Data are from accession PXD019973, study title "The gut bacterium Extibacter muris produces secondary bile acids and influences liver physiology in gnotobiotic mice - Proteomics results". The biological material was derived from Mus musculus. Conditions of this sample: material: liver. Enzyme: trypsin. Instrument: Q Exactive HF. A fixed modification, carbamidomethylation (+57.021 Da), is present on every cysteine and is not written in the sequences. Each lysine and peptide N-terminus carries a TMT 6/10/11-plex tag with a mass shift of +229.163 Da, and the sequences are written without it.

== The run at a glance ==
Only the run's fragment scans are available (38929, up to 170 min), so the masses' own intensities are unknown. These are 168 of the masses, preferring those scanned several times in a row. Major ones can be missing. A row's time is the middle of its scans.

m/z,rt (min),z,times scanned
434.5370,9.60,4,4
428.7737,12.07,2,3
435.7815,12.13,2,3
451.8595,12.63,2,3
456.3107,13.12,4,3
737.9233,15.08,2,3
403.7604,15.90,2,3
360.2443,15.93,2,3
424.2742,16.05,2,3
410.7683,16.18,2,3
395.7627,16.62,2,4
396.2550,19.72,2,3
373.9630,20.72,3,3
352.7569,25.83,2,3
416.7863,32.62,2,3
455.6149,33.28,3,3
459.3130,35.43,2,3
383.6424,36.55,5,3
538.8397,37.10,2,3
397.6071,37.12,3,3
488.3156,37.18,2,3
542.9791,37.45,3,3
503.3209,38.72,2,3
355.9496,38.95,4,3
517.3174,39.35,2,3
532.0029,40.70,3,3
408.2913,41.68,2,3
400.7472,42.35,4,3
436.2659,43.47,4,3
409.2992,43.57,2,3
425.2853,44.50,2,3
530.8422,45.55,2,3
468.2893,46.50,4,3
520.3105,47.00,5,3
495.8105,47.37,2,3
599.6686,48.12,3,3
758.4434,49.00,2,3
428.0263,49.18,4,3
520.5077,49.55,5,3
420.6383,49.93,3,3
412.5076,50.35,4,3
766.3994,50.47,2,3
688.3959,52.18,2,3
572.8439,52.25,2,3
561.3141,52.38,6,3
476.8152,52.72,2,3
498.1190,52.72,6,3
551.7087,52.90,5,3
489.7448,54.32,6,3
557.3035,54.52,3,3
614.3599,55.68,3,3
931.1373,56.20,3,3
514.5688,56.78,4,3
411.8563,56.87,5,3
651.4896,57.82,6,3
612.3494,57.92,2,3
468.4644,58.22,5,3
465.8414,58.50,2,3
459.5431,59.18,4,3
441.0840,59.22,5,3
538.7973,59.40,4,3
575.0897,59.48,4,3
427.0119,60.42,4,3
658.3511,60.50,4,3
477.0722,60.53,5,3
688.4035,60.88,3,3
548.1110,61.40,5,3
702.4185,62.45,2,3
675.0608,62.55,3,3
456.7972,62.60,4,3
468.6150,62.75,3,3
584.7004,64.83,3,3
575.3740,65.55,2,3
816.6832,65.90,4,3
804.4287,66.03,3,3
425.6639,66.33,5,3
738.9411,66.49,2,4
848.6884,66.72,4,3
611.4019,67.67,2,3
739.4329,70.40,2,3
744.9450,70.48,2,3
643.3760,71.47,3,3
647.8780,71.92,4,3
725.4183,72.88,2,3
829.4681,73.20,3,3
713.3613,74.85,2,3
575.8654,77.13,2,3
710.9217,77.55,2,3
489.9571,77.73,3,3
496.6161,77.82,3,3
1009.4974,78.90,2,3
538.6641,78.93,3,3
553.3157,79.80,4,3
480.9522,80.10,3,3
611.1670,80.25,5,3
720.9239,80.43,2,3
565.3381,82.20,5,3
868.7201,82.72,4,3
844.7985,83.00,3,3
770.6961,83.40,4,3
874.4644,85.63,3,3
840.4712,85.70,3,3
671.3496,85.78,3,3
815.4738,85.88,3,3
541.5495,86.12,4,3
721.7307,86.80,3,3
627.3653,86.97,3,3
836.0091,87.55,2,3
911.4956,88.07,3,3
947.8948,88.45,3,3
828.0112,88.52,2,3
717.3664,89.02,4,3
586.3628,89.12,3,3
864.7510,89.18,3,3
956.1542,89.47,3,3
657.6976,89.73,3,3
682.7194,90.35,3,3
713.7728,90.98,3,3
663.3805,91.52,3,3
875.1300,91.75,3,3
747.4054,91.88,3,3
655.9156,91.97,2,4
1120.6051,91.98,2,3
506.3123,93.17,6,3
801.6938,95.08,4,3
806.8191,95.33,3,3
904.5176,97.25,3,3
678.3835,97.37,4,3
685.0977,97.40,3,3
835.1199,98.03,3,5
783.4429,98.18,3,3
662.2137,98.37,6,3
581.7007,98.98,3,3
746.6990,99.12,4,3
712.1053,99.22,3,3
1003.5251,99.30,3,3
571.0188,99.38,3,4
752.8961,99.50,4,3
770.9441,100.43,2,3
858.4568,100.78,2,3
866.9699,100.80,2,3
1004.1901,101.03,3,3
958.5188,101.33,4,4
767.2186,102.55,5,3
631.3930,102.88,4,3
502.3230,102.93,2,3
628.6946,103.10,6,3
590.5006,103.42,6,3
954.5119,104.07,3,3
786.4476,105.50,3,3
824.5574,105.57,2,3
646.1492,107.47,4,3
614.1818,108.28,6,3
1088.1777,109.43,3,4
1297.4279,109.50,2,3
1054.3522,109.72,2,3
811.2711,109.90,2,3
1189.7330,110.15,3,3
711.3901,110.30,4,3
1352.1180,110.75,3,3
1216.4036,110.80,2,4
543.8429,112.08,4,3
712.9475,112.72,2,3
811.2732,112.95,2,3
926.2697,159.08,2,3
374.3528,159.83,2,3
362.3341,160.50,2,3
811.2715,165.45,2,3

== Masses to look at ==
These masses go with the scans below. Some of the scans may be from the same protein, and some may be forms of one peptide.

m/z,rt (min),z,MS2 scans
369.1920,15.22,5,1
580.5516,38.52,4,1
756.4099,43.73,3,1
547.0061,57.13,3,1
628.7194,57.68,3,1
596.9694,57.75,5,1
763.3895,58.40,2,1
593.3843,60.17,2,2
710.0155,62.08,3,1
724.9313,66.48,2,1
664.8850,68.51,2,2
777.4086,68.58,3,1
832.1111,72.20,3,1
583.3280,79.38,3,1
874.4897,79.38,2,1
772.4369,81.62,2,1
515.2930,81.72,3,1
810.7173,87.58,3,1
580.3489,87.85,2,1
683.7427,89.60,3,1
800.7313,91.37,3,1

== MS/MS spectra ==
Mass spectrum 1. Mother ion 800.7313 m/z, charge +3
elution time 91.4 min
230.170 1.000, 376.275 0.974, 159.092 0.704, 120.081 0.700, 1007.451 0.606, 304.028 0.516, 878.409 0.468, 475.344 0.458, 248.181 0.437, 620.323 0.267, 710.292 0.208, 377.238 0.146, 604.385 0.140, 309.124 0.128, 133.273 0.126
Proposed sequence: FQDEEEVFEWNNEVK
Conf.: very high, 99%
Source protein: Alpha-aminoadipic semialdehyde dehydrogenase (Aldh7a1, Q9DBF1)
Peak labels:
230.170 1.000 tag ion, 376.275 0.974 y1, 159.092 0.704 Imm-W, 120.081 0.700 Imm-F, 1007.451 0.606 b6, 304.028 0.516 ?, 878.409 0.468 b5, 475.344 0.458 y2, 248.181 0.437 ?, 620.323 0.267 b3, 710.292 0.208 ?, 377.238 0.146 b1, 604.385 0.140 y3, 309.124 0.128 ?, 133.273 0.126 ?

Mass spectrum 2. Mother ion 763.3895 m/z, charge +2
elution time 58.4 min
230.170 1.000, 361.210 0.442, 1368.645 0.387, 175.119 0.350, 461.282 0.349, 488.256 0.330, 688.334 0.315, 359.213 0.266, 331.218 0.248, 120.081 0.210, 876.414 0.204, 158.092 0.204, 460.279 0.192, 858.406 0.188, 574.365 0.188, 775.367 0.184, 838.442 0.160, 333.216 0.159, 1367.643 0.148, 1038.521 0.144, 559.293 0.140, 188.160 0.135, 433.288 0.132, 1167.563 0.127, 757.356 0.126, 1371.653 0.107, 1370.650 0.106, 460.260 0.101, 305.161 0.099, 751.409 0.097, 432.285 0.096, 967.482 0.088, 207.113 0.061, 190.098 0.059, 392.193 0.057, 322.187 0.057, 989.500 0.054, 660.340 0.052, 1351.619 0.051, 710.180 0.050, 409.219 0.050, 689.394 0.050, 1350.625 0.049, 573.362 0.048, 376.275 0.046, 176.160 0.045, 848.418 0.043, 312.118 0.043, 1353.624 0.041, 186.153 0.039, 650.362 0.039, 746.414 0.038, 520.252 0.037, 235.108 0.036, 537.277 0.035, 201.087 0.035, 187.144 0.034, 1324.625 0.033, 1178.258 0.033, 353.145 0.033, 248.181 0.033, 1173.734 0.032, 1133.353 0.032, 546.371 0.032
Proposed sequence: EEAESTLQSFR
Conf.: very high, 99%
Source protein: Vimentin (Vim, P20152)
Peak labels:
230.170 1.000 tag ion, 361.210 0.442 ?, 1368.645 0.387 ?, 175.119 0.350 y1, 461.282 0.349 ?, 488.256 0.330 b2, 688.334 0.315 b4, 359.213 0.266 b1, 331.218 0.248 a1, 120.081 0.210 Imm-F, 876.414 0.204 b6, 158.092 0.204 y1-NH3, 460.279 0.192 ?, 858.406 0.188 b6-H2O, 574.365 0.188 ?, 775.367 0.184 b5, 838.442 0.160 y7, 333.216 0.159 ?, 1367.643 0.148 ?, 1038.521 0.144 y9, 559.293 0.140 b3, 188.160 0.135 ?, 433.288 0.132 ?, 1167.563 0.127 y10, 757.356 0.126 b5-H2O, 1371.653 0.107 ?, 1370.650 0.106 ?, 460.260 0.101 a2, 305.161 0.099 y2-NH3, 751.409 0.097 y6, 432.285 0.096 ?, 967.482 0.088 y8, 207.113 0.061 internal-SF-CO, 190.098 0.059 ?, 392.193 0.057 y3-NH3, 322.187 0.057 y2, 989.500 0.054 b7, 660.340 0.052 a4, 1351.619 0.051 ?, 710.180 0.050 ?, 409.219 0.050 y3, 689.394 0.050 ?, 1350.625 0.049 ?, 573.362 0.048 ?, 376.275 0.046 ?, 176.160 0.045 ?, 848.418 0.043 a6, 312.118 0.043 ?, 1353.624 0.041 ?, 186.153 0.039 ?, 650.362 0.039 y5, 746.414 0.038 ?, 520.252 0.037 y4-NH3, 235.108 0.036 internal-SF, 537.277 0.035 y4, 201.087 0.035 internal-EA, 187.144 0.034 ?, 1324.625 0.033 ?, 1178.258 0.033 ?, 353.145 0.033 ?, 248.181 0.033 ?, 1173.734 0.032 ?, 1133.353 0.032 ?, 546.371 0.032 ?

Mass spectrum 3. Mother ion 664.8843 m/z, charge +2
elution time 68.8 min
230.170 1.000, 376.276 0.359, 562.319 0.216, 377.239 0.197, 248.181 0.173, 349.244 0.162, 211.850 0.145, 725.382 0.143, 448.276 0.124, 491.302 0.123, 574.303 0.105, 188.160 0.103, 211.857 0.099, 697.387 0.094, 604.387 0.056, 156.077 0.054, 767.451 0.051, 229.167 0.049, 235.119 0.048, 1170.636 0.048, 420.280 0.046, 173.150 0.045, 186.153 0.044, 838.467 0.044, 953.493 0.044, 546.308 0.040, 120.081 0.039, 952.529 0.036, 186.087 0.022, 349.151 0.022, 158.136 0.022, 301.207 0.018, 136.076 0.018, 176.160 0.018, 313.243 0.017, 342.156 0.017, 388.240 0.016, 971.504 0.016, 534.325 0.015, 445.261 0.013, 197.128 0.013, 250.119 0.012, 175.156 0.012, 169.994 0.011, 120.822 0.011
Proposed sequence: FANYIDK
Conf.: very high, 99%
Source protein: Vimentin (Vim, P20152)
Peak labels:
230.170 1.000 tag ion, 376.276 0.359 y1, 562.319 0.216 b3, 377.239 0.197 b1, 248.181 0.173 ?, 349.244 0.162 a1, 211.850 0.145 ?, 725.382 0.143 b4, 448.276 0.124 b2, 491.302 0.123 y2, 574.303 0.105 ?, 188.160 0.103 ?, 211.857 0.099 ?, 697.387 0.094 a4, 604.387 0.056 y3, 156.077 0.054 ?, 767.451 0.051 y4, 229.167 0.049 ?, 235.119 0.048 ?, 1170.636 0.048 ?, 420.280 0.046 a2, 173.150 0.045 ?, 186.153 0.044 ?, 838.467 0.044 b5, 953.493 0.044 b6, 546.308 0.040 ?, 120.081 0.039 Imm-F, 952.529 0.036 y6, 186.087 0.022 internal-AN, 349.151 0.022 internal-ANY, 158.136 0.022 ?, 301.207 0.018 ?, 136.076 0.018 Imm-Y, 176.160 0.018 ?, 313.243 0.017 ?, 342.156 0.017 ?, 388.240 0.016 ?, 971.504 0.016 ?, 534.325 0.015 a3, 445.261 0.013 ?, 197.128 0.013 ?, 250.119 0.012 ?, 175.156 0.012 ?, 169.994 0.011 ?, 120.822 0.011 ?

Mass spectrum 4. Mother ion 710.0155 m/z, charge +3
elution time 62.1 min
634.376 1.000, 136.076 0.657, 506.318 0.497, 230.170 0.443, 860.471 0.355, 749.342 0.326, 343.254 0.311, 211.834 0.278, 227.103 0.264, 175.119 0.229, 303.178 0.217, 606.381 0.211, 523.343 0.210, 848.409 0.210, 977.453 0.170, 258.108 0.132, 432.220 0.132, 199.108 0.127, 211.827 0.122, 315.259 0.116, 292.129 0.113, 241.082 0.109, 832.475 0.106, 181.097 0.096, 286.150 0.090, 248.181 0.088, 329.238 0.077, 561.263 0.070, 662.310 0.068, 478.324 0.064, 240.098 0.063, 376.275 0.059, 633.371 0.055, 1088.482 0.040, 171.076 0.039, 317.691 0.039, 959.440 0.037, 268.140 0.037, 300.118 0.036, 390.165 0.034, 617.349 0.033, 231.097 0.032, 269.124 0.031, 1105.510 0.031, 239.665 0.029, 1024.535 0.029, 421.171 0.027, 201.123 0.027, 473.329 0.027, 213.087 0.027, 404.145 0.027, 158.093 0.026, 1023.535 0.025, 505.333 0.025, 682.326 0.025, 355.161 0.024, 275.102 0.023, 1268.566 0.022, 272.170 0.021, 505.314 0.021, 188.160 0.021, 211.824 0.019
Proposed sequence: LYQPEYQEVSTEEQR
Conf.: very high, 99%
Source protein: Hypoxia up-regulated protein 1 (Hyou1, Q9JKR6)
Peak labels:
634.376 1.000 b3, 136.076 0.657 Imm-Y, 506.318 0.497 b2, 230.170 0.443 tag ion, 860.471 0.355 b5, 749.342 0.326 y6, 343.254 0.311 b1, 211.834 0.278 ?, 227.103 0.264 internal-PE, 175.119 0.229 y1, 303.178 0.217 y2, 606.381 0.211 a3, 523.343 0.210 ?, 848.409 0.210 y7, 977.453 0.170 y8, 258.108 0.132 internal-QE, 432.220 0.132 y3, 199.108 0.127 internal-PE-CO, 211.827 0.122 ?, 315.259 0.116 a1, 292.129 0.113 internal-YQ, 241.082 0.109 ?, 832.475 0.106 a5, 181.097 0.096 ?, 286.150 0.090 y2-NH3, 248.181 0.088 ?, 329.238 0.077 ?, 561.263 0.070 y4, 662.310 0.068 y5, 478.324 0.064 a2, 240.098 0.063 internal-QE-H2O, 376.275 0.059 ?, 633.371 0.055 ?, 1088.482 0.040 y9-NH3, 171.076 0.039 ?, 317.691 0.039 ?, 959.440 0.037 y8-H2O, 268.140 0.037 ?, 300.118 0.036 ?, 390.165 0.034 internal-PEY, 617.349 0.033 b3-NH3, 231.097 0.032 internal-TE, 269.124 0.031 ?, 1105.510 0.031 y9, 239.665 0.029 ?, 1024.535 0.029 b6 13C, 421.171 0.027 internal-EYQ, 201.123 0.027 ?, 473.329 0.027 ?, 213.087 0.027 internal-TE-H2O, 404.145 0.027 ?, 158.093 0.026 y1-NH3, 1023.535 0.025 b6, 505.333 0.025 ?, 682.326 0.025 ?, 355.161 0.024 internal-QPE, 275.102 0.023 ?, 1268.566 0.022 y10, 272.170 0.021 ?, 505.314 0.021 ?, 188.160 0.021 ?, 211.824 0.019 ?

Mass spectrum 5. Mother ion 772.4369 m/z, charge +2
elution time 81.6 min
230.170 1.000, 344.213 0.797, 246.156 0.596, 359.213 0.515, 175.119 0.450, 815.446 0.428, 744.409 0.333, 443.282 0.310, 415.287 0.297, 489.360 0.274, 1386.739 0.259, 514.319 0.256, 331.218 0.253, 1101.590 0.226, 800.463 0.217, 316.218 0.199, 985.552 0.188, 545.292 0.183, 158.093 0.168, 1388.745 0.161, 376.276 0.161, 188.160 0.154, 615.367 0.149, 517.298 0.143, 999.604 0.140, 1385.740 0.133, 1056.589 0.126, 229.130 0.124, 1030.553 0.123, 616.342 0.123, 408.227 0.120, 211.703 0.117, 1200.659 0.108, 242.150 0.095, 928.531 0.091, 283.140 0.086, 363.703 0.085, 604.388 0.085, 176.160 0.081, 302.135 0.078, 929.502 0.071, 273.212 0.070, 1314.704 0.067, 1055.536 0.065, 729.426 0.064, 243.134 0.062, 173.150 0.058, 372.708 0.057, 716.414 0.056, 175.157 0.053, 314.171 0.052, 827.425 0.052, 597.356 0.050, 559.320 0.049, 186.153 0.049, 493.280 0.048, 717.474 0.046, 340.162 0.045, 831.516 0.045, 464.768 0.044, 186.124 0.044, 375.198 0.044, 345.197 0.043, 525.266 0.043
Proposed sequence: NVATEALGALEAR
Conf.: very high, 99%
Source protein: Receptor expression-enhancing protein 6 (Reep6, Q9JM62)
Peak labels:
230.170 1.000 tag ion, 344.213 0.797 b1, 246.156 0.596 y2, 359.213 0.515 ?, 175.119 0.450 y1, 815.446 0.428 b6, 744.409 0.333 b5, 443.282 0.310 b2, 415.287 0.297 a2, 489.360 0.274 ?, 1386.739 0.259 ?, 514.319 0.256 b3, 331.218 0.253 ?, 1101.590 0.226 y11, 800.463 0.217 y8, 316.218 0.199 a1, 985.552 0.188 b8, 545.292 0.183 ?, 158.093 0.168 y1-NH3, 1388.745 0.161 ?, 376.276 0.161 ?, 188.160 0.154 ?, 615.367 0.149 b4, 517.298 0.143 ?, 999.604 0.140 ?, 1385.740 0.133 ?, 1056.589 0.126 b9, 229.130 0.124 y2-NH3, 1030.553 0.123 y10, 616.342 0.123 y6, 408.227 0.120 ?, 211.703 0.117 ?, 1200.659 0.108 y12, 242.150 0.095 internal-ALG, 928.531 0.091 b7, 283.140 0.086 ?, 363.703 0.085 ?, 604.388 0.085 ?, 176.160 0.081 ?, 302.135 0.078 internal-ATE, 929.502 0.071 y9, 273.212 0.070 ?, 1314.704 0.067 ?, 1055.536 0.065 ?, 729.426 0.064 y7, 243.134 0.062 internal-LE, 173.150 0.058 ?, 372.708 0.057 ?, 716.414 0.056 a5, 175.157 0.053 ?, 314.171 0.052 internal-EAL, 827.425 0.052 ?, 597.356 0.050 b4-H2O, 559.320 0.049 y5, 186.153 0.049 ?, 493.280 0.048 ?, 717.474 0.046 ?, 340.162 0.045 ?, 831.516 0.045 ?, 464.768 0.044 ?, 186.124 0.044 ?, 375.198 0.044 y3, 345.197 0.043 ?, 525.266 0.043 ?
Probable second peptide in the scan: EWPANLDLK, charge 2, m/z 772.45; its peaks: y1 376.276 | y2 489.360 | b2 545.292 | y3 604.388 | y4 717.474 | b5 827.425 | y5 831.516 | y7 999.604 | b7 1055.536

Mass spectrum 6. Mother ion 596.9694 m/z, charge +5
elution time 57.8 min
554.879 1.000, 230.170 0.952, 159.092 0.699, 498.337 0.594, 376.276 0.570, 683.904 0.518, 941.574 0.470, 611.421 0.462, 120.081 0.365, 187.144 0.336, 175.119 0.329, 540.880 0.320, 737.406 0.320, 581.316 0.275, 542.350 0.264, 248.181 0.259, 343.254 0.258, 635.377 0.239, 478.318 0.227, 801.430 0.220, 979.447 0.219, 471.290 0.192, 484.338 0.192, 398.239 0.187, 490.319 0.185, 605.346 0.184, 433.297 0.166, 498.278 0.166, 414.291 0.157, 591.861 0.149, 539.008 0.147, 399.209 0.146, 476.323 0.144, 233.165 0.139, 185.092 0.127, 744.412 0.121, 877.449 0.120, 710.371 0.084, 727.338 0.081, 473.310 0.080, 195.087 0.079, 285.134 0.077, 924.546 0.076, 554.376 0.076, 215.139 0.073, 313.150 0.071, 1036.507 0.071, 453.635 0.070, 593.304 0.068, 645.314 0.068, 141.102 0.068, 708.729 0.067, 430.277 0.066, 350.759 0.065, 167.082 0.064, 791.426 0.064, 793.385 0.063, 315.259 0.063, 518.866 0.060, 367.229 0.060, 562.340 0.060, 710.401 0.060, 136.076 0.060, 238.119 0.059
Proposed sequence: LKPPTLIHGQAPSAGLPSQKPR
Conf.: very high, 99%
Source protein: Ran-binding protein 3 (Ranbp3, Q9CT10)
Peak labels:
554.879 1.000 b6^2+, 230.170 0.952 tag ion, 159.092 0.699 ?, 498.337 0.594 b5^2+, 376.276 0.570 ?, 683.904 0.518 y11^2+, 941.574 0.470 y6, 611.421 0.462 b7^2+, 120.081 0.365 ?, 187.144 0.336 ?, 175.119 0.329 y1, 540.880 0.320 ?, 737.406 0.320 ?, 581.316 0.275 ?, 542.350 0.264 ?, 248.181 0.259 ?, 343.254 0.258 b1, 635.377 0.239 y10^2+, 478.318 0.227 ?, 801.430 0.220 ?, 979.447 0.219 ?, 471.290 0.192 y6^2+, 484.338 0.192 ?, 398.239 0.187 ?, 490.319 0.185 ?, 605.346 0.184 ?, 433.297 0.166 ?, 498.278 0.166 ?, 414.291 0.157 ?, 591.861 0.149 y9^2+, 539.008 0.147 b11^3+, 399.209 0.146 ?, 476.323 0.144 ?, 233.165 0.139 ?, 185.092 0.127 ?, 744.412 0.121 ?, 877.449 0.120 ?, 710.371 0.084 ?, 727.338 0.081 ?, 473.310 0.080 ?, 195.087 0.079 ?, 285.134 0.077 ?, 924.546 0.076 y6-NH3, 554.376 0.076 ?, 215.139 0.073 ?, 313.150 0.071 internal-PSQ, 1036.507 0.071 ?, 453.635 0.070 b8^3+, 593.304 0.068 ?, 645.314 0.068 ?, 141.102 0.068 ?, 708.729 0.067 ?, 430.277 0.066 ?, 350.759 0.065 b2^2+, 167.082 0.064 ?, 791.426 0.064 ?, 793.385 0.063 ?, 315.259 0.063 a1, 518.866 0.060 ?, 367.229 0.060 ?, 562.340 0.060 ?, 710.401 0.060 ?, 136.076 0.060 ?, 238.119 0.059 ?

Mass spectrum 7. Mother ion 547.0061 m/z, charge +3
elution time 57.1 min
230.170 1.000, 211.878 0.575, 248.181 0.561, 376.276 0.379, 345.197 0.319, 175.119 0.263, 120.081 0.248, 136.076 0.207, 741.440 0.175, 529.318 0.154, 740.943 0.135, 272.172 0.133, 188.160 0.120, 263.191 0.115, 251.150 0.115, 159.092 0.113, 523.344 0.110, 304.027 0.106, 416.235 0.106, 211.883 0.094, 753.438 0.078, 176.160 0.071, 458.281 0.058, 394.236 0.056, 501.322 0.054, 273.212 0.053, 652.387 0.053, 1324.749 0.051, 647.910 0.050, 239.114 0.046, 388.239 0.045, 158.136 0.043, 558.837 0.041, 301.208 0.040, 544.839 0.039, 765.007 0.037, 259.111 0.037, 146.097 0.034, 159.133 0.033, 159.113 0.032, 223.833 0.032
Proposed sequence: DALKTEFK
Conf.: very high, 99%
Source protein: ATP synthase F(1) complex subunit epsilon, mitochondrial (Atp5f1e, P56382)
Peak labels:
230.170 1.000 tag ion, 211.878 0.575 ?, 248.181 0.561 ?, 376.276 0.379 y1, 345.197 0.319 b1, 175.119 0.263 ?, 120.081 0.248 Imm-F, 136.076 0.207 ?, 741.440 0.175 ?, 529.318 0.154 b3, 740.943 0.135 ?, 272.172 0.133 ?, 188.160 0.120 ?, 263.191 0.115 ?, 251.150 0.115 ?, 159.092 0.113 ?, 523.344 0.110 y2, 304.027 0.106 ?, 416.235 0.106 b2, 211.883 0.094 ?, 753.438 0.078 y4, 176.160 0.071 ?, 458.281 0.058 ?, 394.236 0.056 ?, 501.322 0.054 a3, 273.212 0.053 ?, 652.387 0.053 y3, 1324.749 0.051 ?, 647.910 0.050 y7^2+, 239.114 0.046 ?, 388.239 0.045 a2, 158.136 0.043 ?, 558.837 0.041 b6^2+, 301.208 0.040 ?, 544.839 0.039 ?, 765.007 0.037 ?, 259.111 0.037 ?, 146.097 0.034 ?, 159.133 0.033 ?, 159.113 0.032 ?, 223.833 0.032 ?

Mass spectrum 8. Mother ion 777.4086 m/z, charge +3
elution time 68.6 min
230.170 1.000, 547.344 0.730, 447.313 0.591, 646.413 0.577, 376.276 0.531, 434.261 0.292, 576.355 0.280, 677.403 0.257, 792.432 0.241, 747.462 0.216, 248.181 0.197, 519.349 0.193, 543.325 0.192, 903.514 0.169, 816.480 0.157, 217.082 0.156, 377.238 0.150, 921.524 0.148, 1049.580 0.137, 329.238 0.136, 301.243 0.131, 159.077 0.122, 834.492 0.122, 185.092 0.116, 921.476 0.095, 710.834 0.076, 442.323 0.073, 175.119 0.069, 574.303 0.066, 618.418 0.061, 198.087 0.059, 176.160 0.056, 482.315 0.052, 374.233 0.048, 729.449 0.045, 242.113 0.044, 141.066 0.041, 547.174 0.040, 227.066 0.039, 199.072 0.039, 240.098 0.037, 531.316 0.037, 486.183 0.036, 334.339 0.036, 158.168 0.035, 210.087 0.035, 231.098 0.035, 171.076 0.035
Proposed sequence: FGIVTSSAGTGTTEDTEAK
Conf.: very high, 99%
Source protein: SAP domain-containing ribonucleoprotein (Sarnp, Q9D1J3)
Peak labels:
230.170 1.000 tag ion, 547.344 0.730 b3, 447.313 0.591 y2, 646.413 0.577 b4, 376.276 0.531 y1, 434.261 0.292 b2, 576.355 0.280 y3, 677.403 0.257 y4, 792.432 0.241 y5, 747.462 0.216 b5, 248.181 0.197 ?, 519.349 0.193 a3, 543.325 0.192 ?, 903.514 0.169 b7-H2O, 816.480 0.157 b6-H2O, 217.082 0.156 internal-DT, 377.238 0.150 b1, 921.524 0.148 b7, 1049.580 0.137 b9, 329.238 0.136 ?, 301.243 0.131 ?, 159.077 0.122 internal-SA, 834.492 0.122 b6, 185.092 0.116 ?, 921.476 0.095 y6, 710.834 0.076 ?, 442.323 0.073 ?, 175.119 0.069 ?, 574.303 0.066 ?, 618.418 0.061 a4, 198.087 0.059 ?, 176.160 0.056 ?, 482.315 0.052 ?, 374.233 0.048 ?, 729.449 0.045 b5-H2O, 242.113 0.044 ?, 141.066 0.041 internal-SA-H2O, 547.174 0.040 ?, 227.066 0.039 ?, 199.072 0.039 internal-DT-H2O, 240.098 0.037 ?, 531.316 0.037 ?, 486.183 0.036 ?, 334.339 0.036 ?, 158.168 0.035 ?, 210.087 0.035 ?, 231.098 0.035 internal-TE, 171.076 0.035 ?

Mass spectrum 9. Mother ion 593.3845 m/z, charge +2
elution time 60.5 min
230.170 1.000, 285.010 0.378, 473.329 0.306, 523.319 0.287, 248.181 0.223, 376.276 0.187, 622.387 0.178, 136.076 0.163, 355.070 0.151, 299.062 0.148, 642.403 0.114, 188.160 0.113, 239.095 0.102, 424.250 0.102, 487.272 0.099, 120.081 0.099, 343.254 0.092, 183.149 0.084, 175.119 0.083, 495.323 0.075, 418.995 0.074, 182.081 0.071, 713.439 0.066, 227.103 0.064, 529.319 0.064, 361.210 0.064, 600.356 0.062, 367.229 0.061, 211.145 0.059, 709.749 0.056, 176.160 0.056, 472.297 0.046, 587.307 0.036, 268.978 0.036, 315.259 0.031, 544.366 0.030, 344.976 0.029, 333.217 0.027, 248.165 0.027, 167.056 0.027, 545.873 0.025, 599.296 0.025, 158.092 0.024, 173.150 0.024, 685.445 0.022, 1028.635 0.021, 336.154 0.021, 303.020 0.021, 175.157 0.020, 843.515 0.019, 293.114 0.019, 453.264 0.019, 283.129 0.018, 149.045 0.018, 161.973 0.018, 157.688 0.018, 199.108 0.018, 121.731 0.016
Proposed sequence: IEGLAPK
Conf.: very high, 99%
Source protein: Mitochondrial import receptor subunit TOM5 homolog (Tomm5, B1AXP6) (or a close relative)
Peak labels:
230.170 1.000 tag ion, 285.010 0.378 ?, 473.329 0.306 y2, 523.319 0.287 ?, 248.181 0.223 ?, 376.276 0.187 y1, 622.387 0.178 ?, 136.076 0.163 ?, 355.070 0.151 ?, 299.062 0.148 ?, 642.403 0.114 b4, 188.160 0.113 ?, 239.095 0.102 ?, 424.250 0.102 ?, 487.272 0.099 ?, 120.081 0.099 ?, 343.254 0.092 b1, 183.149 0.084 ?, 175.119 0.083 ?, 495.323 0.075 ?, 418.995 0.074 ?, 182.081 0.071 ?, 713.439 0.066 b5, 227.103 0.064 ?, 529.319 0.064 b3, 361.210 0.064 ?, 600.356 0.062 ?, 367.229 0.061 ?, 211.145 0.059 ?, 709.749 0.056 ?, 176.160 0.056 ?, 472.297 0.046 b2, 587.307 0.036 ?, 268.978 0.036 ?, 315.259 0.031 a1, 544.366 0.030 y3, 344.976 0.029 ?, 333.217 0.027 ?, 248.165 0.027 ?, 167.056 0.027 ?, 545.873 0.025 ?, 599.296 0.025 ?, 158.092 0.024 ?, 173.150 0.024 ?, 685.445 0.022 a5, 1028.635 0.021 ?, 336.154 0.021 ?, 303.020 0.021 ?, 175.157 0.020 ?, 843.515 0.019 y6, 293.114 0.019 ?, 453.264 0.019 ?, 283.129 0.018 ?, 149.045 0.018 ?, 161.973 0.018 ?, 157.688 0.018 ?, 199.108 0.018 ?, 121.731 0.016 ?

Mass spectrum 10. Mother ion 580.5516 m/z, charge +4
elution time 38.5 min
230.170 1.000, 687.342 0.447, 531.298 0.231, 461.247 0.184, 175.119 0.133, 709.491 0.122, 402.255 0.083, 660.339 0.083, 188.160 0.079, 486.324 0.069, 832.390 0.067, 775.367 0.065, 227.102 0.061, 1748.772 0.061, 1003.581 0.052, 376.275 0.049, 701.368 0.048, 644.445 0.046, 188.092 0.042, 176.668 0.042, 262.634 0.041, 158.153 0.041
Proposed sequence: ATEEDGSEQKVPEATNR
Conf.: very high, 99%
Source protein: Antithrombin-III (Serpinc1, P32261)
Peak labels:
230.170 1.000 tag ion, 687.342 0.447 y6, 531.298 0.231 b3, 461.247 0.184 y4, 175.119 0.133 y1, 709.491 0.122 ?, 402.255 0.083 b2, 660.339 0.083 b4, 188.160 0.079 ?, 486.324 0.069 internal-QK, 832.390 0.067 b6, 775.367 0.065 b5, 227.102 0.061 internal-PE, 1748.772 0.061 ?, 1003.581 0.052 ?, 376.275 0.049 ?, 701.368 0.048 ?, 644.445 0.046 ?, 188.092 0.042 ?, 176.668 0.042 ?, 262.634 0.041 ?, 158.153 0.041 ?

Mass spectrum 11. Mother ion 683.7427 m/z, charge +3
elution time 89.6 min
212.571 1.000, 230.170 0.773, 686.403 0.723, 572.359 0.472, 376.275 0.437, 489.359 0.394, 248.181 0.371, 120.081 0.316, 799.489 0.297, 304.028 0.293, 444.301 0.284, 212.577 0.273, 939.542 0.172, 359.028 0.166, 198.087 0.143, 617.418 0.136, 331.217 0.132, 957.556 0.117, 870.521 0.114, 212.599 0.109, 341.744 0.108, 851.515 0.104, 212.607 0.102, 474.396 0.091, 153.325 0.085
Proposed sequence: TIQNLASIQSFQIK
Conf.: very high, 99%
Source protein: Glycine N-acyltransferase (Glyat, Q91XE0)
Peak labels:
212.571 1.000 ?, 230.170 0.773 tag ion, 686.403 0.723 b4, 572.359 0.472 b3, 376.275 0.437 y1, 489.359 0.394 y2, 248.181 0.371 ?, 120.081 0.316 Imm-F, 799.489 0.297 b5, 304.028 0.293 ?, 444.301 0.284 b2, 212.577 0.273 ?, 939.542 0.172 b7-H2O, 359.028 0.166 ?, 198.087 0.143 ?, 617.418 0.136 y3, 331.217 0.132 b1, 957.556 0.117 b7, 870.521 0.114 b6, 212.599 0.109 ?, 341.744 0.108 ?, 851.515 0.104 y5, 212.607 0.102 ?, 474.396 0.091 ?, 153.325 0.085 ?

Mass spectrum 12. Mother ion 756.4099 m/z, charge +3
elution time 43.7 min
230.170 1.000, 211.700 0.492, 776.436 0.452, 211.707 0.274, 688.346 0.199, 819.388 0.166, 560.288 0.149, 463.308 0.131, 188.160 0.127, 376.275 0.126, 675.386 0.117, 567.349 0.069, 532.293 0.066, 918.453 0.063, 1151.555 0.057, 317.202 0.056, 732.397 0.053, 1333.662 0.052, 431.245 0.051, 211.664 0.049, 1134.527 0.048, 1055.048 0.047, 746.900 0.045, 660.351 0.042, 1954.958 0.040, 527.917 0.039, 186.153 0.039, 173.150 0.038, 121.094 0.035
Proposed sequence: SNEQMVSEKPSESK
Conf.: very high, 99%
Source protein: Calpastatin (Cast, P51125)
Peak labels:
230.170 1.000 tag ion, 211.700 0.492 ?, 776.436 0.452 y5, 211.707 0.274 ?, 688.346 0.199 b4, 819.388 0.166 b5, 560.288 0.149 b3, 463.308 0.131 y2, 188.160 0.127 ?, 376.275 0.126 y1, 675.386 0.117 y8^2+, 567.349 0.069 y6^2+, 532.293 0.066 a3, 918.453 0.063 b6, 1151.555 0.057 ?, 317.202 0.056 b1, 732.397 0.053 ?, 1333.662 0.052 ?, 431.245 0.051 b2, 211.664 0.049 ?, 1134.527 0.048 b8, 1055.048 0.047 ?, 746.900 0.045 ?, 660.351 0.042 a4, 1954.958 0.040 ?, 527.917 0.039 ?, 186.153 0.039 ?, 173.150 0.038 ?, 121.094 0.035 ?

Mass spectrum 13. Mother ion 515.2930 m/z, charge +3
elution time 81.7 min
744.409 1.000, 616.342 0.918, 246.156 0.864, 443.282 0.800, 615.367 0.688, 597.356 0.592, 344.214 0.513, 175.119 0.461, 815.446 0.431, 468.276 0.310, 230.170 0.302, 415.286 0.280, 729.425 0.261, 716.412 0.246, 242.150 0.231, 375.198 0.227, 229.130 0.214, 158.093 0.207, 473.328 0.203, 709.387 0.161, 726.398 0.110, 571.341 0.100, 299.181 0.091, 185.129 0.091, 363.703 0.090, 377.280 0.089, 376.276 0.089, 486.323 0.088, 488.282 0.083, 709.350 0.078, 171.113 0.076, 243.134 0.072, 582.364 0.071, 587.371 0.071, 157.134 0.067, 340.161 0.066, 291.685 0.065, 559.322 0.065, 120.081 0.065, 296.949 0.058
Same neutral mass as scan 5, at another charge and at about the same time. Shared peaks include that scan's b5, b6, y1, y2, y3, y5, y6 and y7.
Proposed sequence: NVATEALGALEAR
Conf.: very high, 99%
Source protein: Receptor expression-enhancing protein 6 (Reep6, Q9JM62)
Peak labels:
744.409 1.000 b5, 616.342 0.918 y6, 246.156 0.864 y2, 443.282 0.800 b2, 615.367 0.688 b4, 597.356 0.592 b4-H2O, 344.214 0.513 b1, 175.119 0.461 y1, 815.446 0.431 b6, 468.276 0.310 ?, 230.170 0.302 tag ion, 415.286 0.280 a2, 729.425 0.261 y7, 716.412 0.246 a5, 242.150 0.231 internal-ALG, 375.198 0.227 y3, 229.130 0.214 y2-NH3, 158.093 0.207 y1-NH3, 473.328 0.203 ?, 709.387 0.161 ?, 726.398 0.110 b5-H2O, 571.341 0.100 ?, 299.181 0.091 ?, 185.129 0.091 internal-AL, 363.703 0.090 ?, 377.280 0.089 ?, 376.276 0.089 ?, 486.323 0.088 a3, 488.282 0.083 y4, 709.350 0.078 ?, 171.113 0.076 internal-VA, 243.134 0.072 internal-LE, 582.364 0.071 ?, 587.371 0.071 a4, 157.134 0.067 internal-AL-CO, 340.161 0.066 ?, 291.685 0.065 ?, 559.322 0.065 y5, 120.081 0.065 ?, 296.949 0.058 ?

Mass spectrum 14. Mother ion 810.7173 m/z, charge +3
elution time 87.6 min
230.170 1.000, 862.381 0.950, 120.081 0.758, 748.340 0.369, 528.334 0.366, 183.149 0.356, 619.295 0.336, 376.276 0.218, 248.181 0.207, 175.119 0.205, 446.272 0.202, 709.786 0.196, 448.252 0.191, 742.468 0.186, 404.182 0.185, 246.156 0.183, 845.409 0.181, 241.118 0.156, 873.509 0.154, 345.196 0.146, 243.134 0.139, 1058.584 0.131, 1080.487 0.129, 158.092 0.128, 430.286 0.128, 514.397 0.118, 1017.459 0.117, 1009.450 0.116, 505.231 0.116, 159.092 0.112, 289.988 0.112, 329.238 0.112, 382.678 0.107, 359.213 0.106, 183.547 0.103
Proposed sequence: EMEENFALEAANYQDTIGR
Conf.: high, 90%
Source protein: Vimentin (Vim, P20152)
Peak labels:
230.170 1.000 tag ion, 862.381 0.950 b5, 120.081 0.758 Imm-F, 748.340 0.369 b4, 528.334 0.366 ?, 183.149 0.356 ?, 619.295 0.336 b3, 376.276 0.218 ?, 248.181 0.207 ?, 175.119 0.205 y1, 446.272 0.202 y4, 709.786 0.196 ?, 448.252 0.191 ?, 742.468 0.186 ?, 404.182 0.185 ?, 246.156 0.183 ?, 845.409 0.181 ?, 241.118 0.156 ?, 873.509 0.154 ?, 345.196 0.146 ?, 243.134 0.139 ?, 1058.584 0.131 ?, 1080.487 0.129 b7, 158.092 0.128 y1-NH3, 430.286 0.128 ?, 514.397 0.118 ?, 1017.459 0.117 ?, 1009.450 0.116 b6, 505.231 0.116 ?, 159.092 0.112 ?, 289.988 0.112 ?, 329.238 0.112 ?, 382.678 0.107 ?, 359.213 0.106 b1, 183.547 0.103 ?

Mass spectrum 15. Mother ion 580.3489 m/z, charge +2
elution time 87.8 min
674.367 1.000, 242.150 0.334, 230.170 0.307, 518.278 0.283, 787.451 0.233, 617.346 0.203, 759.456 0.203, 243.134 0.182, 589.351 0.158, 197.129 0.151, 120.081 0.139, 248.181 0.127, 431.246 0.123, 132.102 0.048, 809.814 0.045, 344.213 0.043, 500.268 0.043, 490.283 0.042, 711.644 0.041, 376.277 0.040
Proposed sequence: NSSVGLIQL
Conf.: very high, 99%
Source protein: Enoyl-CoA hydratase, mitochondrial (Echs1, Q8BH95)
Peak labels:
674.367 1.000 b5, 242.150 0.334 y2-H2O, 230.170 0.307 tag ion, 518.278 0.283 b3, 787.451 0.233 b6, 617.346 0.203 b4, 759.456 0.203 a6, 243.134 0.182 y2-NH3, 589.351 0.158 a4, 197.129 0.151 ?, 120.081 0.139 ?, 248.181 0.127 ?, 431.246 0.123 b2, 132.102 0.048 y1, 809.814 0.045 ?, 344.213 0.043 b1, 500.268 0.043 b3-H2O, 490.283 0.042 a3, 711.644 0.041 ?, 376.277 0.040 ?

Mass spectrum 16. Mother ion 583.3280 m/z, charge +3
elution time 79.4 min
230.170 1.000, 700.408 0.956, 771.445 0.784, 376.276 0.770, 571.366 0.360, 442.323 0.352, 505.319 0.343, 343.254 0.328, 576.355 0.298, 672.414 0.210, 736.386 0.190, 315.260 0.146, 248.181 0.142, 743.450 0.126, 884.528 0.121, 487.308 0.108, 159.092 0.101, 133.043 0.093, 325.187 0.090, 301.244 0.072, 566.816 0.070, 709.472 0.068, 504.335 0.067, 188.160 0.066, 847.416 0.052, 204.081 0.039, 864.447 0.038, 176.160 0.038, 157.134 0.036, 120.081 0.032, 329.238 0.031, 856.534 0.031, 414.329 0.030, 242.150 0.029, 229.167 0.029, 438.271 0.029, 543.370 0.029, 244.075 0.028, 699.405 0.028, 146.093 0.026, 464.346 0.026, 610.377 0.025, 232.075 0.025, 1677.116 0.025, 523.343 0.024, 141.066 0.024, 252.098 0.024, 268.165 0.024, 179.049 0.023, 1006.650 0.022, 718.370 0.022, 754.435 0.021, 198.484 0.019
Proposed sequence: LVEEAIQCAEK
Conf.: very high, 99%
Source protein: Enoyl-CoA hydratase, mitochondrial (Echs1, Q8BH95)
Peak labels:
230.170 1.000 tag ion, 700.408 0.956 b4, 771.445 0.784 b5, 376.276 0.770 y1, 571.366 0.360 b3, 442.323 0.352 b2, 505.319 0.343 y2, 343.254 0.328 b1, 576.355 0.298 y3, 672.414 0.210 a4, 736.386 0.190 y4, 315.260 0.146 a1, 248.181 0.142 ?, 743.450 0.126 a5, 884.528 0.121 b6, 487.308 0.108 y2-H2O, 159.092 0.101 ?, 133.043 0.093 Imm-C(cam), 325.187 0.090 ?, 301.244 0.072 ?, 566.816 0.070 ?, 709.472 0.068 ?, 504.335 0.067 ?, 188.160 0.066 ?, 847.416 0.052 y5-NH3, 204.081 0.039 internal-CA-CO, 864.447 0.038 y5, 176.160 0.038 ?, 157.134 0.036 ?, 120.081 0.032 ?, 329.238 0.031 ?, 856.534 0.031 a6, 414.329 0.030 a2, 242.150 0.029 internal-IQ, 229.167 0.029 ?, 438.271 0.029 ?, 543.370 0.029 a3, 244.075 0.028 ?, 699.405 0.028 ?, 146.093 0.026 ?, 464.346 0.026 ?, 610.377 0.025 ?, 232.075 0.025 internal-CA, 1677.116 0.025 ?, 523.343 0.024 ?, 141.066 0.024 ?, 252.098 0.024 ?, 268.165 0.024 ?, 179.049 0.023 ?, 1006.650 0.022 ?, 718.370 0.022 y4-H2O, 754.435 0.021 ?, 198.484 0.019 ?

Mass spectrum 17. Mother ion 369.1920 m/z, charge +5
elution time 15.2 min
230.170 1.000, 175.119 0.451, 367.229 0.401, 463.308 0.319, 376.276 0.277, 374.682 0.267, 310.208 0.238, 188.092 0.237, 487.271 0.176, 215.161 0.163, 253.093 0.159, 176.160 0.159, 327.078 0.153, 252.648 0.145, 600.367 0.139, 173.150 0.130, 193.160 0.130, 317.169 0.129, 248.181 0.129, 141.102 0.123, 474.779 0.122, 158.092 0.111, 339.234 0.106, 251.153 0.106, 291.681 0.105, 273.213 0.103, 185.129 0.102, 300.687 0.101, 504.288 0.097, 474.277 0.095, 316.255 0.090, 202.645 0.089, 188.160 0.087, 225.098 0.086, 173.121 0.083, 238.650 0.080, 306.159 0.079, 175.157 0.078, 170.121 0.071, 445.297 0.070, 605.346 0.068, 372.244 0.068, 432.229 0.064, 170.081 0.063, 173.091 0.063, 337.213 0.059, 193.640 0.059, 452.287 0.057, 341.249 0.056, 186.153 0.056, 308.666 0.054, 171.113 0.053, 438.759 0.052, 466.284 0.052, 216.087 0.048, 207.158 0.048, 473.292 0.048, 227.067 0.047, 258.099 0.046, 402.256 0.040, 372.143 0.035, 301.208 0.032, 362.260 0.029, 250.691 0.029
Proposed sequence: HHEDEIDHHSK
Conf.: very high, 99%
Source protein: ATPase inhibitor, mitochondrial (Atp5if1, O35143)
Peak labels:
230.170 1.000 tag ion, 175.119 0.451 ?, 367.229 0.401 b1, 463.308 0.319 y2, 376.276 0.277 y1, 374.682 0.267 b4^2+, 310.208 0.238 ?, 188.092 0.237 ?, 487.271 0.176 ?, 215.161 0.163 ?, 253.093 0.159 ?, 176.160 0.159 ?, 327.078 0.153 ?, 252.648 0.145 b2^2+, 600.367 0.139 y3, 173.150 0.130 ?, 193.160 0.130 ?, 317.169 0.129 b3^2+, 248.181 0.129 ?, 141.102 0.123 ?, 474.779 0.122 ?, 158.092 0.111 ?, 339.234 0.106 a1, 251.153 0.106 ?, 291.681 0.105 y3-H2O^2+, 273.213 0.103 ?, 185.129 0.102 ?, 300.687 0.101 y3^2+, 504.288 0.097 b2, 474.277 0.095 ?, 316.255 0.090 ?, 202.645 0.089 ?, 188.160 0.087 ?, 225.098 0.086 ?, 173.121 0.083 ?, 238.650 0.080 ?, 306.159 0.079 ?, 175.157 0.078 ?, 170.121 0.071 ?, 445.297 0.070 y2-H2O, 605.346 0.068 ?, 372.244 0.068 ?, 432.229 0.064 ?, 170.081 0.063 ?, 173.091 0.063 ?, 337.213 0.059 ?, 193.640 0.059 ?, 452.287 0.057 ?, 341.249 0.056 ?, 186.153 0.056 ?, 308.666 0.054 ?, 171.113 0.053 ?, 438.759 0.052 ?, 466.284 0.052 ?, 216.087 0.048 ?, 207.158 0.048 ?, 473.292 0.048 ?, 227.067 0.047 ?, 258.099 0.046 ?, 402.256 0.040 ?, 372.143 0.035 ?, 301.208 0.032 ?, 362.260 0.029 ?, 250.691 0.029 ?

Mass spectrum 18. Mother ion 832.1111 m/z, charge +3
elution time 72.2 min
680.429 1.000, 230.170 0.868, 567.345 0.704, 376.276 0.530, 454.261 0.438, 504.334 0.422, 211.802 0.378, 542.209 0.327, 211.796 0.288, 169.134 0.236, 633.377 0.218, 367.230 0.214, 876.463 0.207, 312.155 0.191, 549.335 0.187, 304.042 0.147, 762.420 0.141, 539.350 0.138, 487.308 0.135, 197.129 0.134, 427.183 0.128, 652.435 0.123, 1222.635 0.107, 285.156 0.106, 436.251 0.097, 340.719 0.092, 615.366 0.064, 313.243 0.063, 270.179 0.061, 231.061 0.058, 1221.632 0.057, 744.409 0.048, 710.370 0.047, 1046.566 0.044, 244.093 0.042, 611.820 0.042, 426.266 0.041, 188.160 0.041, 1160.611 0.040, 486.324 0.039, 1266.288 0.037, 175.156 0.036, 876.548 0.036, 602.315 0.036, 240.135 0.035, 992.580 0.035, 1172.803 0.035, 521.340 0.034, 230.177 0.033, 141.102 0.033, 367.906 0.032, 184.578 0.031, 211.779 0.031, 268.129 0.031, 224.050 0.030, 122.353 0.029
Proposed sequence: HSILPVDDDINGLNEEQK
Conf.: very high, 99%
Source protein: Isovaleryl-CoA dehydrogenase, mitochondrial (Ivd, Q9JHI5)
Peak labels:
680.429 1.000 b4, 230.170 0.868 tag ion, 567.345 0.704 b3, 376.276 0.530 y1, 454.261 0.438 b2, 504.334 0.422 y2, 211.802 0.378 ?, 542.209 0.327 internal-PVDDD, 211.796 0.288 ?, 169.134 0.236 internal-PV-CO, 633.377 0.218 y3, 367.230 0.214 b1, 876.463 0.207 y5, 312.155 0.191 internal-PVD, 549.335 0.187 b3-H2O, 304.042 0.147 ?, 762.420 0.141 y4, 539.350 0.138 a3, 487.308 0.135 y2-NH3, 197.129 0.134 internal-PV, 427.183 0.128 internal-PVDD, 652.435 0.123 a4, 1222.635 0.107 ?, 285.156 0.106 internal-ING, 436.251 0.097 b2-H2O, 340.719 0.092 b4^2+, 615.366 0.064 y3-H2O, 313.243 0.063 ?, 270.179 0.061 ?, 231.061 0.058 internal-DD, 1221.632 0.057 b9, 744.409 0.048 y4-H2O, 710.370 0.047 ?, 1046.566 0.044 y7, 244.093 0.042 internal-NE, 611.820 0.042 ?, 426.266 0.041 a2, 188.160 0.041 ?, 1160.611 0.040 y8, 486.324 0.039 y2-H2O, 1266.288 0.037 ?, 175.156 0.036 ?, 876.548 0.036 b6, 602.315 0.036 b9-H2O^2+, 240.135 0.035 ?, 992.580 0.035 ?, 1172.803 0.035 ?, 521.340 0.034 ?, 230.177 0.033 ?, 141.102 0.033 ?, 367.906 0.032 ?, 184.578 0.031 ?, 211.779 0.031 ?, 268.129 0.031 ?, 224.050 0.030 ?, 122.353 0.029 ?

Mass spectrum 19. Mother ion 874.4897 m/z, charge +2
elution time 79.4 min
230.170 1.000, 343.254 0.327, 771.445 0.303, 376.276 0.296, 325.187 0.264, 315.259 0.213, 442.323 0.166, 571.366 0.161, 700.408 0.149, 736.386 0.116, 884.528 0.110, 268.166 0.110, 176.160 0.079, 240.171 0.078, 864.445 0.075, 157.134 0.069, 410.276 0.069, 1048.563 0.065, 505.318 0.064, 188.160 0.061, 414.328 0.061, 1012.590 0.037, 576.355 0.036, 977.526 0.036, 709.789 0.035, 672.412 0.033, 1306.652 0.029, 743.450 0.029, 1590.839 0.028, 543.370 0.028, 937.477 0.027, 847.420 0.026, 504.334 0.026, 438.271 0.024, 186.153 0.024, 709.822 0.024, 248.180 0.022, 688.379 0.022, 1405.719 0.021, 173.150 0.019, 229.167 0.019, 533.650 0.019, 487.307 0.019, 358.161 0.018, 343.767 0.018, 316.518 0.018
Same neutral mass as scan 16, at another charge and at about the same time. Recurring here: scan 16's b4, b5, b6, y1, y2, y3, y4 and y5.
Proposed sequence: LVEEAIQCAEK
Conf.: very high, 99%
Source protein: Enoyl-CoA hydratase, mitochondrial (Echs1, Q8BH95)
Peak labels:
230.170 1.000 tag ion, 343.254 0.327 b1, 771.445 0.303 b5, 376.276 0.296 y1, 325.187 0.264 ?, 315.259 0.213 a1, 442.323 0.166 b2, 571.366 0.161 b3, 700.408 0.149 b4, 736.386 0.116 y4, 884.528 0.110 b6, 268.166 0.110 ?, 176.160 0.079 ?, 240.171 0.078 ?, 864.445 0.075 y5, 157.134 0.069 ?, 410.276 0.069 ?, 1048.563 0.065 y7, 505.318 0.064 y2, 188.160 0.061 ?, 414.328 0.061 a2, 1012.590 0.037 b7, 576.355 0.036 y3, 977.526 0.036 y6, 709.789 0.035 ?, 672.412 0.033 a4, 1306.652 0.029 y9, 743.450 0.029 a5, 1590.839 0.028 ?, 543.370 0.028 a3, 937.477 0.027 ?, 847.420 0.026 y5-NH3, 504.334 0.026 ?, 438.271 0.024 ?, 186.153 0.024 ?, 709.822 0.024 ?, 248.180 0.022 ?, 688.379 0.022 ?, 1405.719 0.021 y10, 173.150 0.019 ?, 229.167 0.019 ?, 533.650 0.019 ?, 487.307 0.019 y2-H2O, 358.161 0.018 internal-VEE, 343.767 0.018 ?, 316.518 0.018 ?

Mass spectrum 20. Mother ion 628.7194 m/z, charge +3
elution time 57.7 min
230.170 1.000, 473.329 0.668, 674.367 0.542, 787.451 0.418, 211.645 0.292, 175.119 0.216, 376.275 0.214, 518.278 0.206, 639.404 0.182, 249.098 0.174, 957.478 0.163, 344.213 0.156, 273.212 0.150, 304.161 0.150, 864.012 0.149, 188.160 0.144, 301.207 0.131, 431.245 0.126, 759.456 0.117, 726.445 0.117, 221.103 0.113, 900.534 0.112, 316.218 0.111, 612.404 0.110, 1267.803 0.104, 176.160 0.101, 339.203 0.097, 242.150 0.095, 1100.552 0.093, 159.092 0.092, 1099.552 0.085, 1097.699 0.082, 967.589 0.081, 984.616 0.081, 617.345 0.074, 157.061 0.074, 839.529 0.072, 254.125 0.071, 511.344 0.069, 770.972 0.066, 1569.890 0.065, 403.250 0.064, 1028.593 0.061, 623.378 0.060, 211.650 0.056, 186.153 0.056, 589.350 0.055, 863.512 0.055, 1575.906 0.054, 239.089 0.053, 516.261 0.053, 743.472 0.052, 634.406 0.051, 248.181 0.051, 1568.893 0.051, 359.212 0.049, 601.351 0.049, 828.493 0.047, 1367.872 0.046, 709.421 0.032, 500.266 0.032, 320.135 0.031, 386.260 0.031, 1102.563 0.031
Relative to scan 15, the neutral mass is about 724.45 Da heavier. The peaks in common include scan 15's b1, b2, b3, b4, b5 and b6.
Proposed sequence: NSSVGLIQLNRPK
Conf.: very high, 99%
Source protein: Enoyl-CoA hydratase, mitochondrial (Echs1, Q8BH95)
Peak labels:
230.170 1.000 tag ion, 473.329 0.668 y2, 674.367 0.542 b5, 787.451 0.418 b6, 211.645 0.292 ?, 175.119 0.216 ?, 376.275 0.214 y1, 518.278 0.206 b3, 639.404 0.182 ?, 249.098 0.174 ?, 957.478 0.163 ?, 344.213 0.156 b1, 273.212 0.150 ?, 304.161 0.150 ?, 864.012 0.149 ?, 188.160 0.144 ?, 301.207 0.131 ?, 431.245 0.126 b2, 759.456 0.117 a6, 726.445 0.117 y4-NH3, 221.103 0.113 ?, 900.534 0.112 b7, 316.218 0.111 a1, 612.404 0.110 y3-NH3, 1267.803 0.104 y9, 176.160 0.101 ?, 339.203 0.097 ?, 242.150 0.095 internal-IQ, 1100.552 0.093 ?, 159.092 0.092 ?, 1099.552 0.085 ?, 1097.699 0.082 y7, 967.589 0.081 y6-NH3, 984.616 0.081 y6, 617.345 0.074 b4, 157.061 0.074 ?, 839.529 0.072 y5-NH3, 254.125 0.071 ?, 511.344 0.069 ?, 770.972 0.066 y12^2+, 1569.890 0.065 ?, 403.250 0.064 a2, 1028.593 0.061 b8, 623.378 0.060 ?, 211.650 0.056 ?, 186.153 0.056 ?, 589.350 0.055 a4, 863.512 0.055 ?, 1575.906 0.054 ?, 239.089 0.053 ?, 516.261 0.053 ?, 743.472 0.052 y4, 634.406 0.051 y9^2+, 248.181 0.051 ?, 1568.893 0.051 ?, 359.212 0.049 ?, 601.351 0.049 ?, 828.493 0.047 ?, 1367.872 0.046 ?, 709.421 0.032 ?, 500.266 0.032 b3-H2O, 320.135 0.031 ?, 386.260 0.031 ?, 1102.563 0.031 ?

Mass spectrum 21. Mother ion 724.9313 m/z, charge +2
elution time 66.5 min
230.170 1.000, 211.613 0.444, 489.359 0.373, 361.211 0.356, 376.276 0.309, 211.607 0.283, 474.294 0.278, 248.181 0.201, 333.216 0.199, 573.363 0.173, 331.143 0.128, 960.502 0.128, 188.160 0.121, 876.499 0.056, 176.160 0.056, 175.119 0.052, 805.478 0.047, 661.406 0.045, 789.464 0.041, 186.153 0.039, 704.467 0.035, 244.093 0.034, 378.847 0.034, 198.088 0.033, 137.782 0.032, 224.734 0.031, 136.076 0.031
Proposed sequence: MLVSGAGDIK
Conf.: very high, 99%
Source protein: T-complex protein 1 subunit zeta (Cct6a, P80317) (or a close relative)
Peak labels:
230.170 1.000 tag ion, 211.613 0.444 ?, 489.359 0.373 y2, 361.211 0.356 b1, 376.276 0.309 y1, 211.607 0.283 ?, 474.294 0.278 b2, 248.181 0.201 ?, 333.216 0.199 a1, 573.363 0.173 b3, 331.143 0.128 ?, 960.502 0.128 b8, 188.160 0.121 ?, 876.499 0.056 y7, 176.160 0.056 ?, 175.119 0.052 ?, 805.478 0.047 ?, 661.406 0.045 y4, 789.464 0.041 y6, 186.153 0.039 ?, 704.467 0.035 ?, 244.093 0.034 internal-AGD, 378.847 0.034 ?, 198.088 0.033 ?, 137.782 0.032 ?, 224.734 0.031 ?, 136.076 0.031 ?

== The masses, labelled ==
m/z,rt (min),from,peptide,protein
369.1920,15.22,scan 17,HHEDEIDHHSK,Atp5if1
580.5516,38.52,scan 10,ATEEDGSEQKVPEATNR,Serpinc1
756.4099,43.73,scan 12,SNEQMVSEKPSESK,Cast
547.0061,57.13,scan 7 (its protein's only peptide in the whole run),DALKTEFK,Atp5f1e (rests on one peptide)
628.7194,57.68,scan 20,NSSVGLIQLNRPK,Echs1
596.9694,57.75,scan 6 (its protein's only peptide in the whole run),LKPPTLIHGQAPSAGLPSQKPR,Ranbp3 (rests on one peptide)
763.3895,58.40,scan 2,EEAESTLQSFR,Vim
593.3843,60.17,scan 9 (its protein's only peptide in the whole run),IEGLAPK,Tomm5 (or a close relative) (rests on one peptide)
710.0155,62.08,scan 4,LYQPEYQEVSTEEQR,Hyou1
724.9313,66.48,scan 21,MLVSGAGDIK,Cct6a (or a close relative)
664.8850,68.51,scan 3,FANYIDK,Vim
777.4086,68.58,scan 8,FGIVTSSAGTGTTEDTEAK,Sarnp
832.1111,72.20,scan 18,HSILPVDDDINGLNEEQK,Ivd
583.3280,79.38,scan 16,LVEEAIQCAEK,Echs1
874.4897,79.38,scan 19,LVEEAIQCAEK,Echs1
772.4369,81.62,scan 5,NVATEALGALEAR,Reep6
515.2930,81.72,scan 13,NVATEALGALEAR,Reep6
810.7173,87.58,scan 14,EMEENFALEAANYQDTIGR,Vim
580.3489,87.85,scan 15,NSSVGLIQL,Echs1
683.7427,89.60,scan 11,TIQNLASIQSFQIK,Glyat
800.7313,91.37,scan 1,FQDEEEVFEWNNEVK,Aldh7a1

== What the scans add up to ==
- Scans 2, 3 and 14: 3 peptides of Vimentin (Vim, P20152). These scans cover residues 114-120, 197-207 and 346-364 of its 466 residues.
- Scans 15, 16, 19 and 20: 3 peptides of Enoyl-CoA hydratase, mitochondrial (Echs1, Q8BH95). These scans cover residues 44-56 and 218-228 of its 290 residues.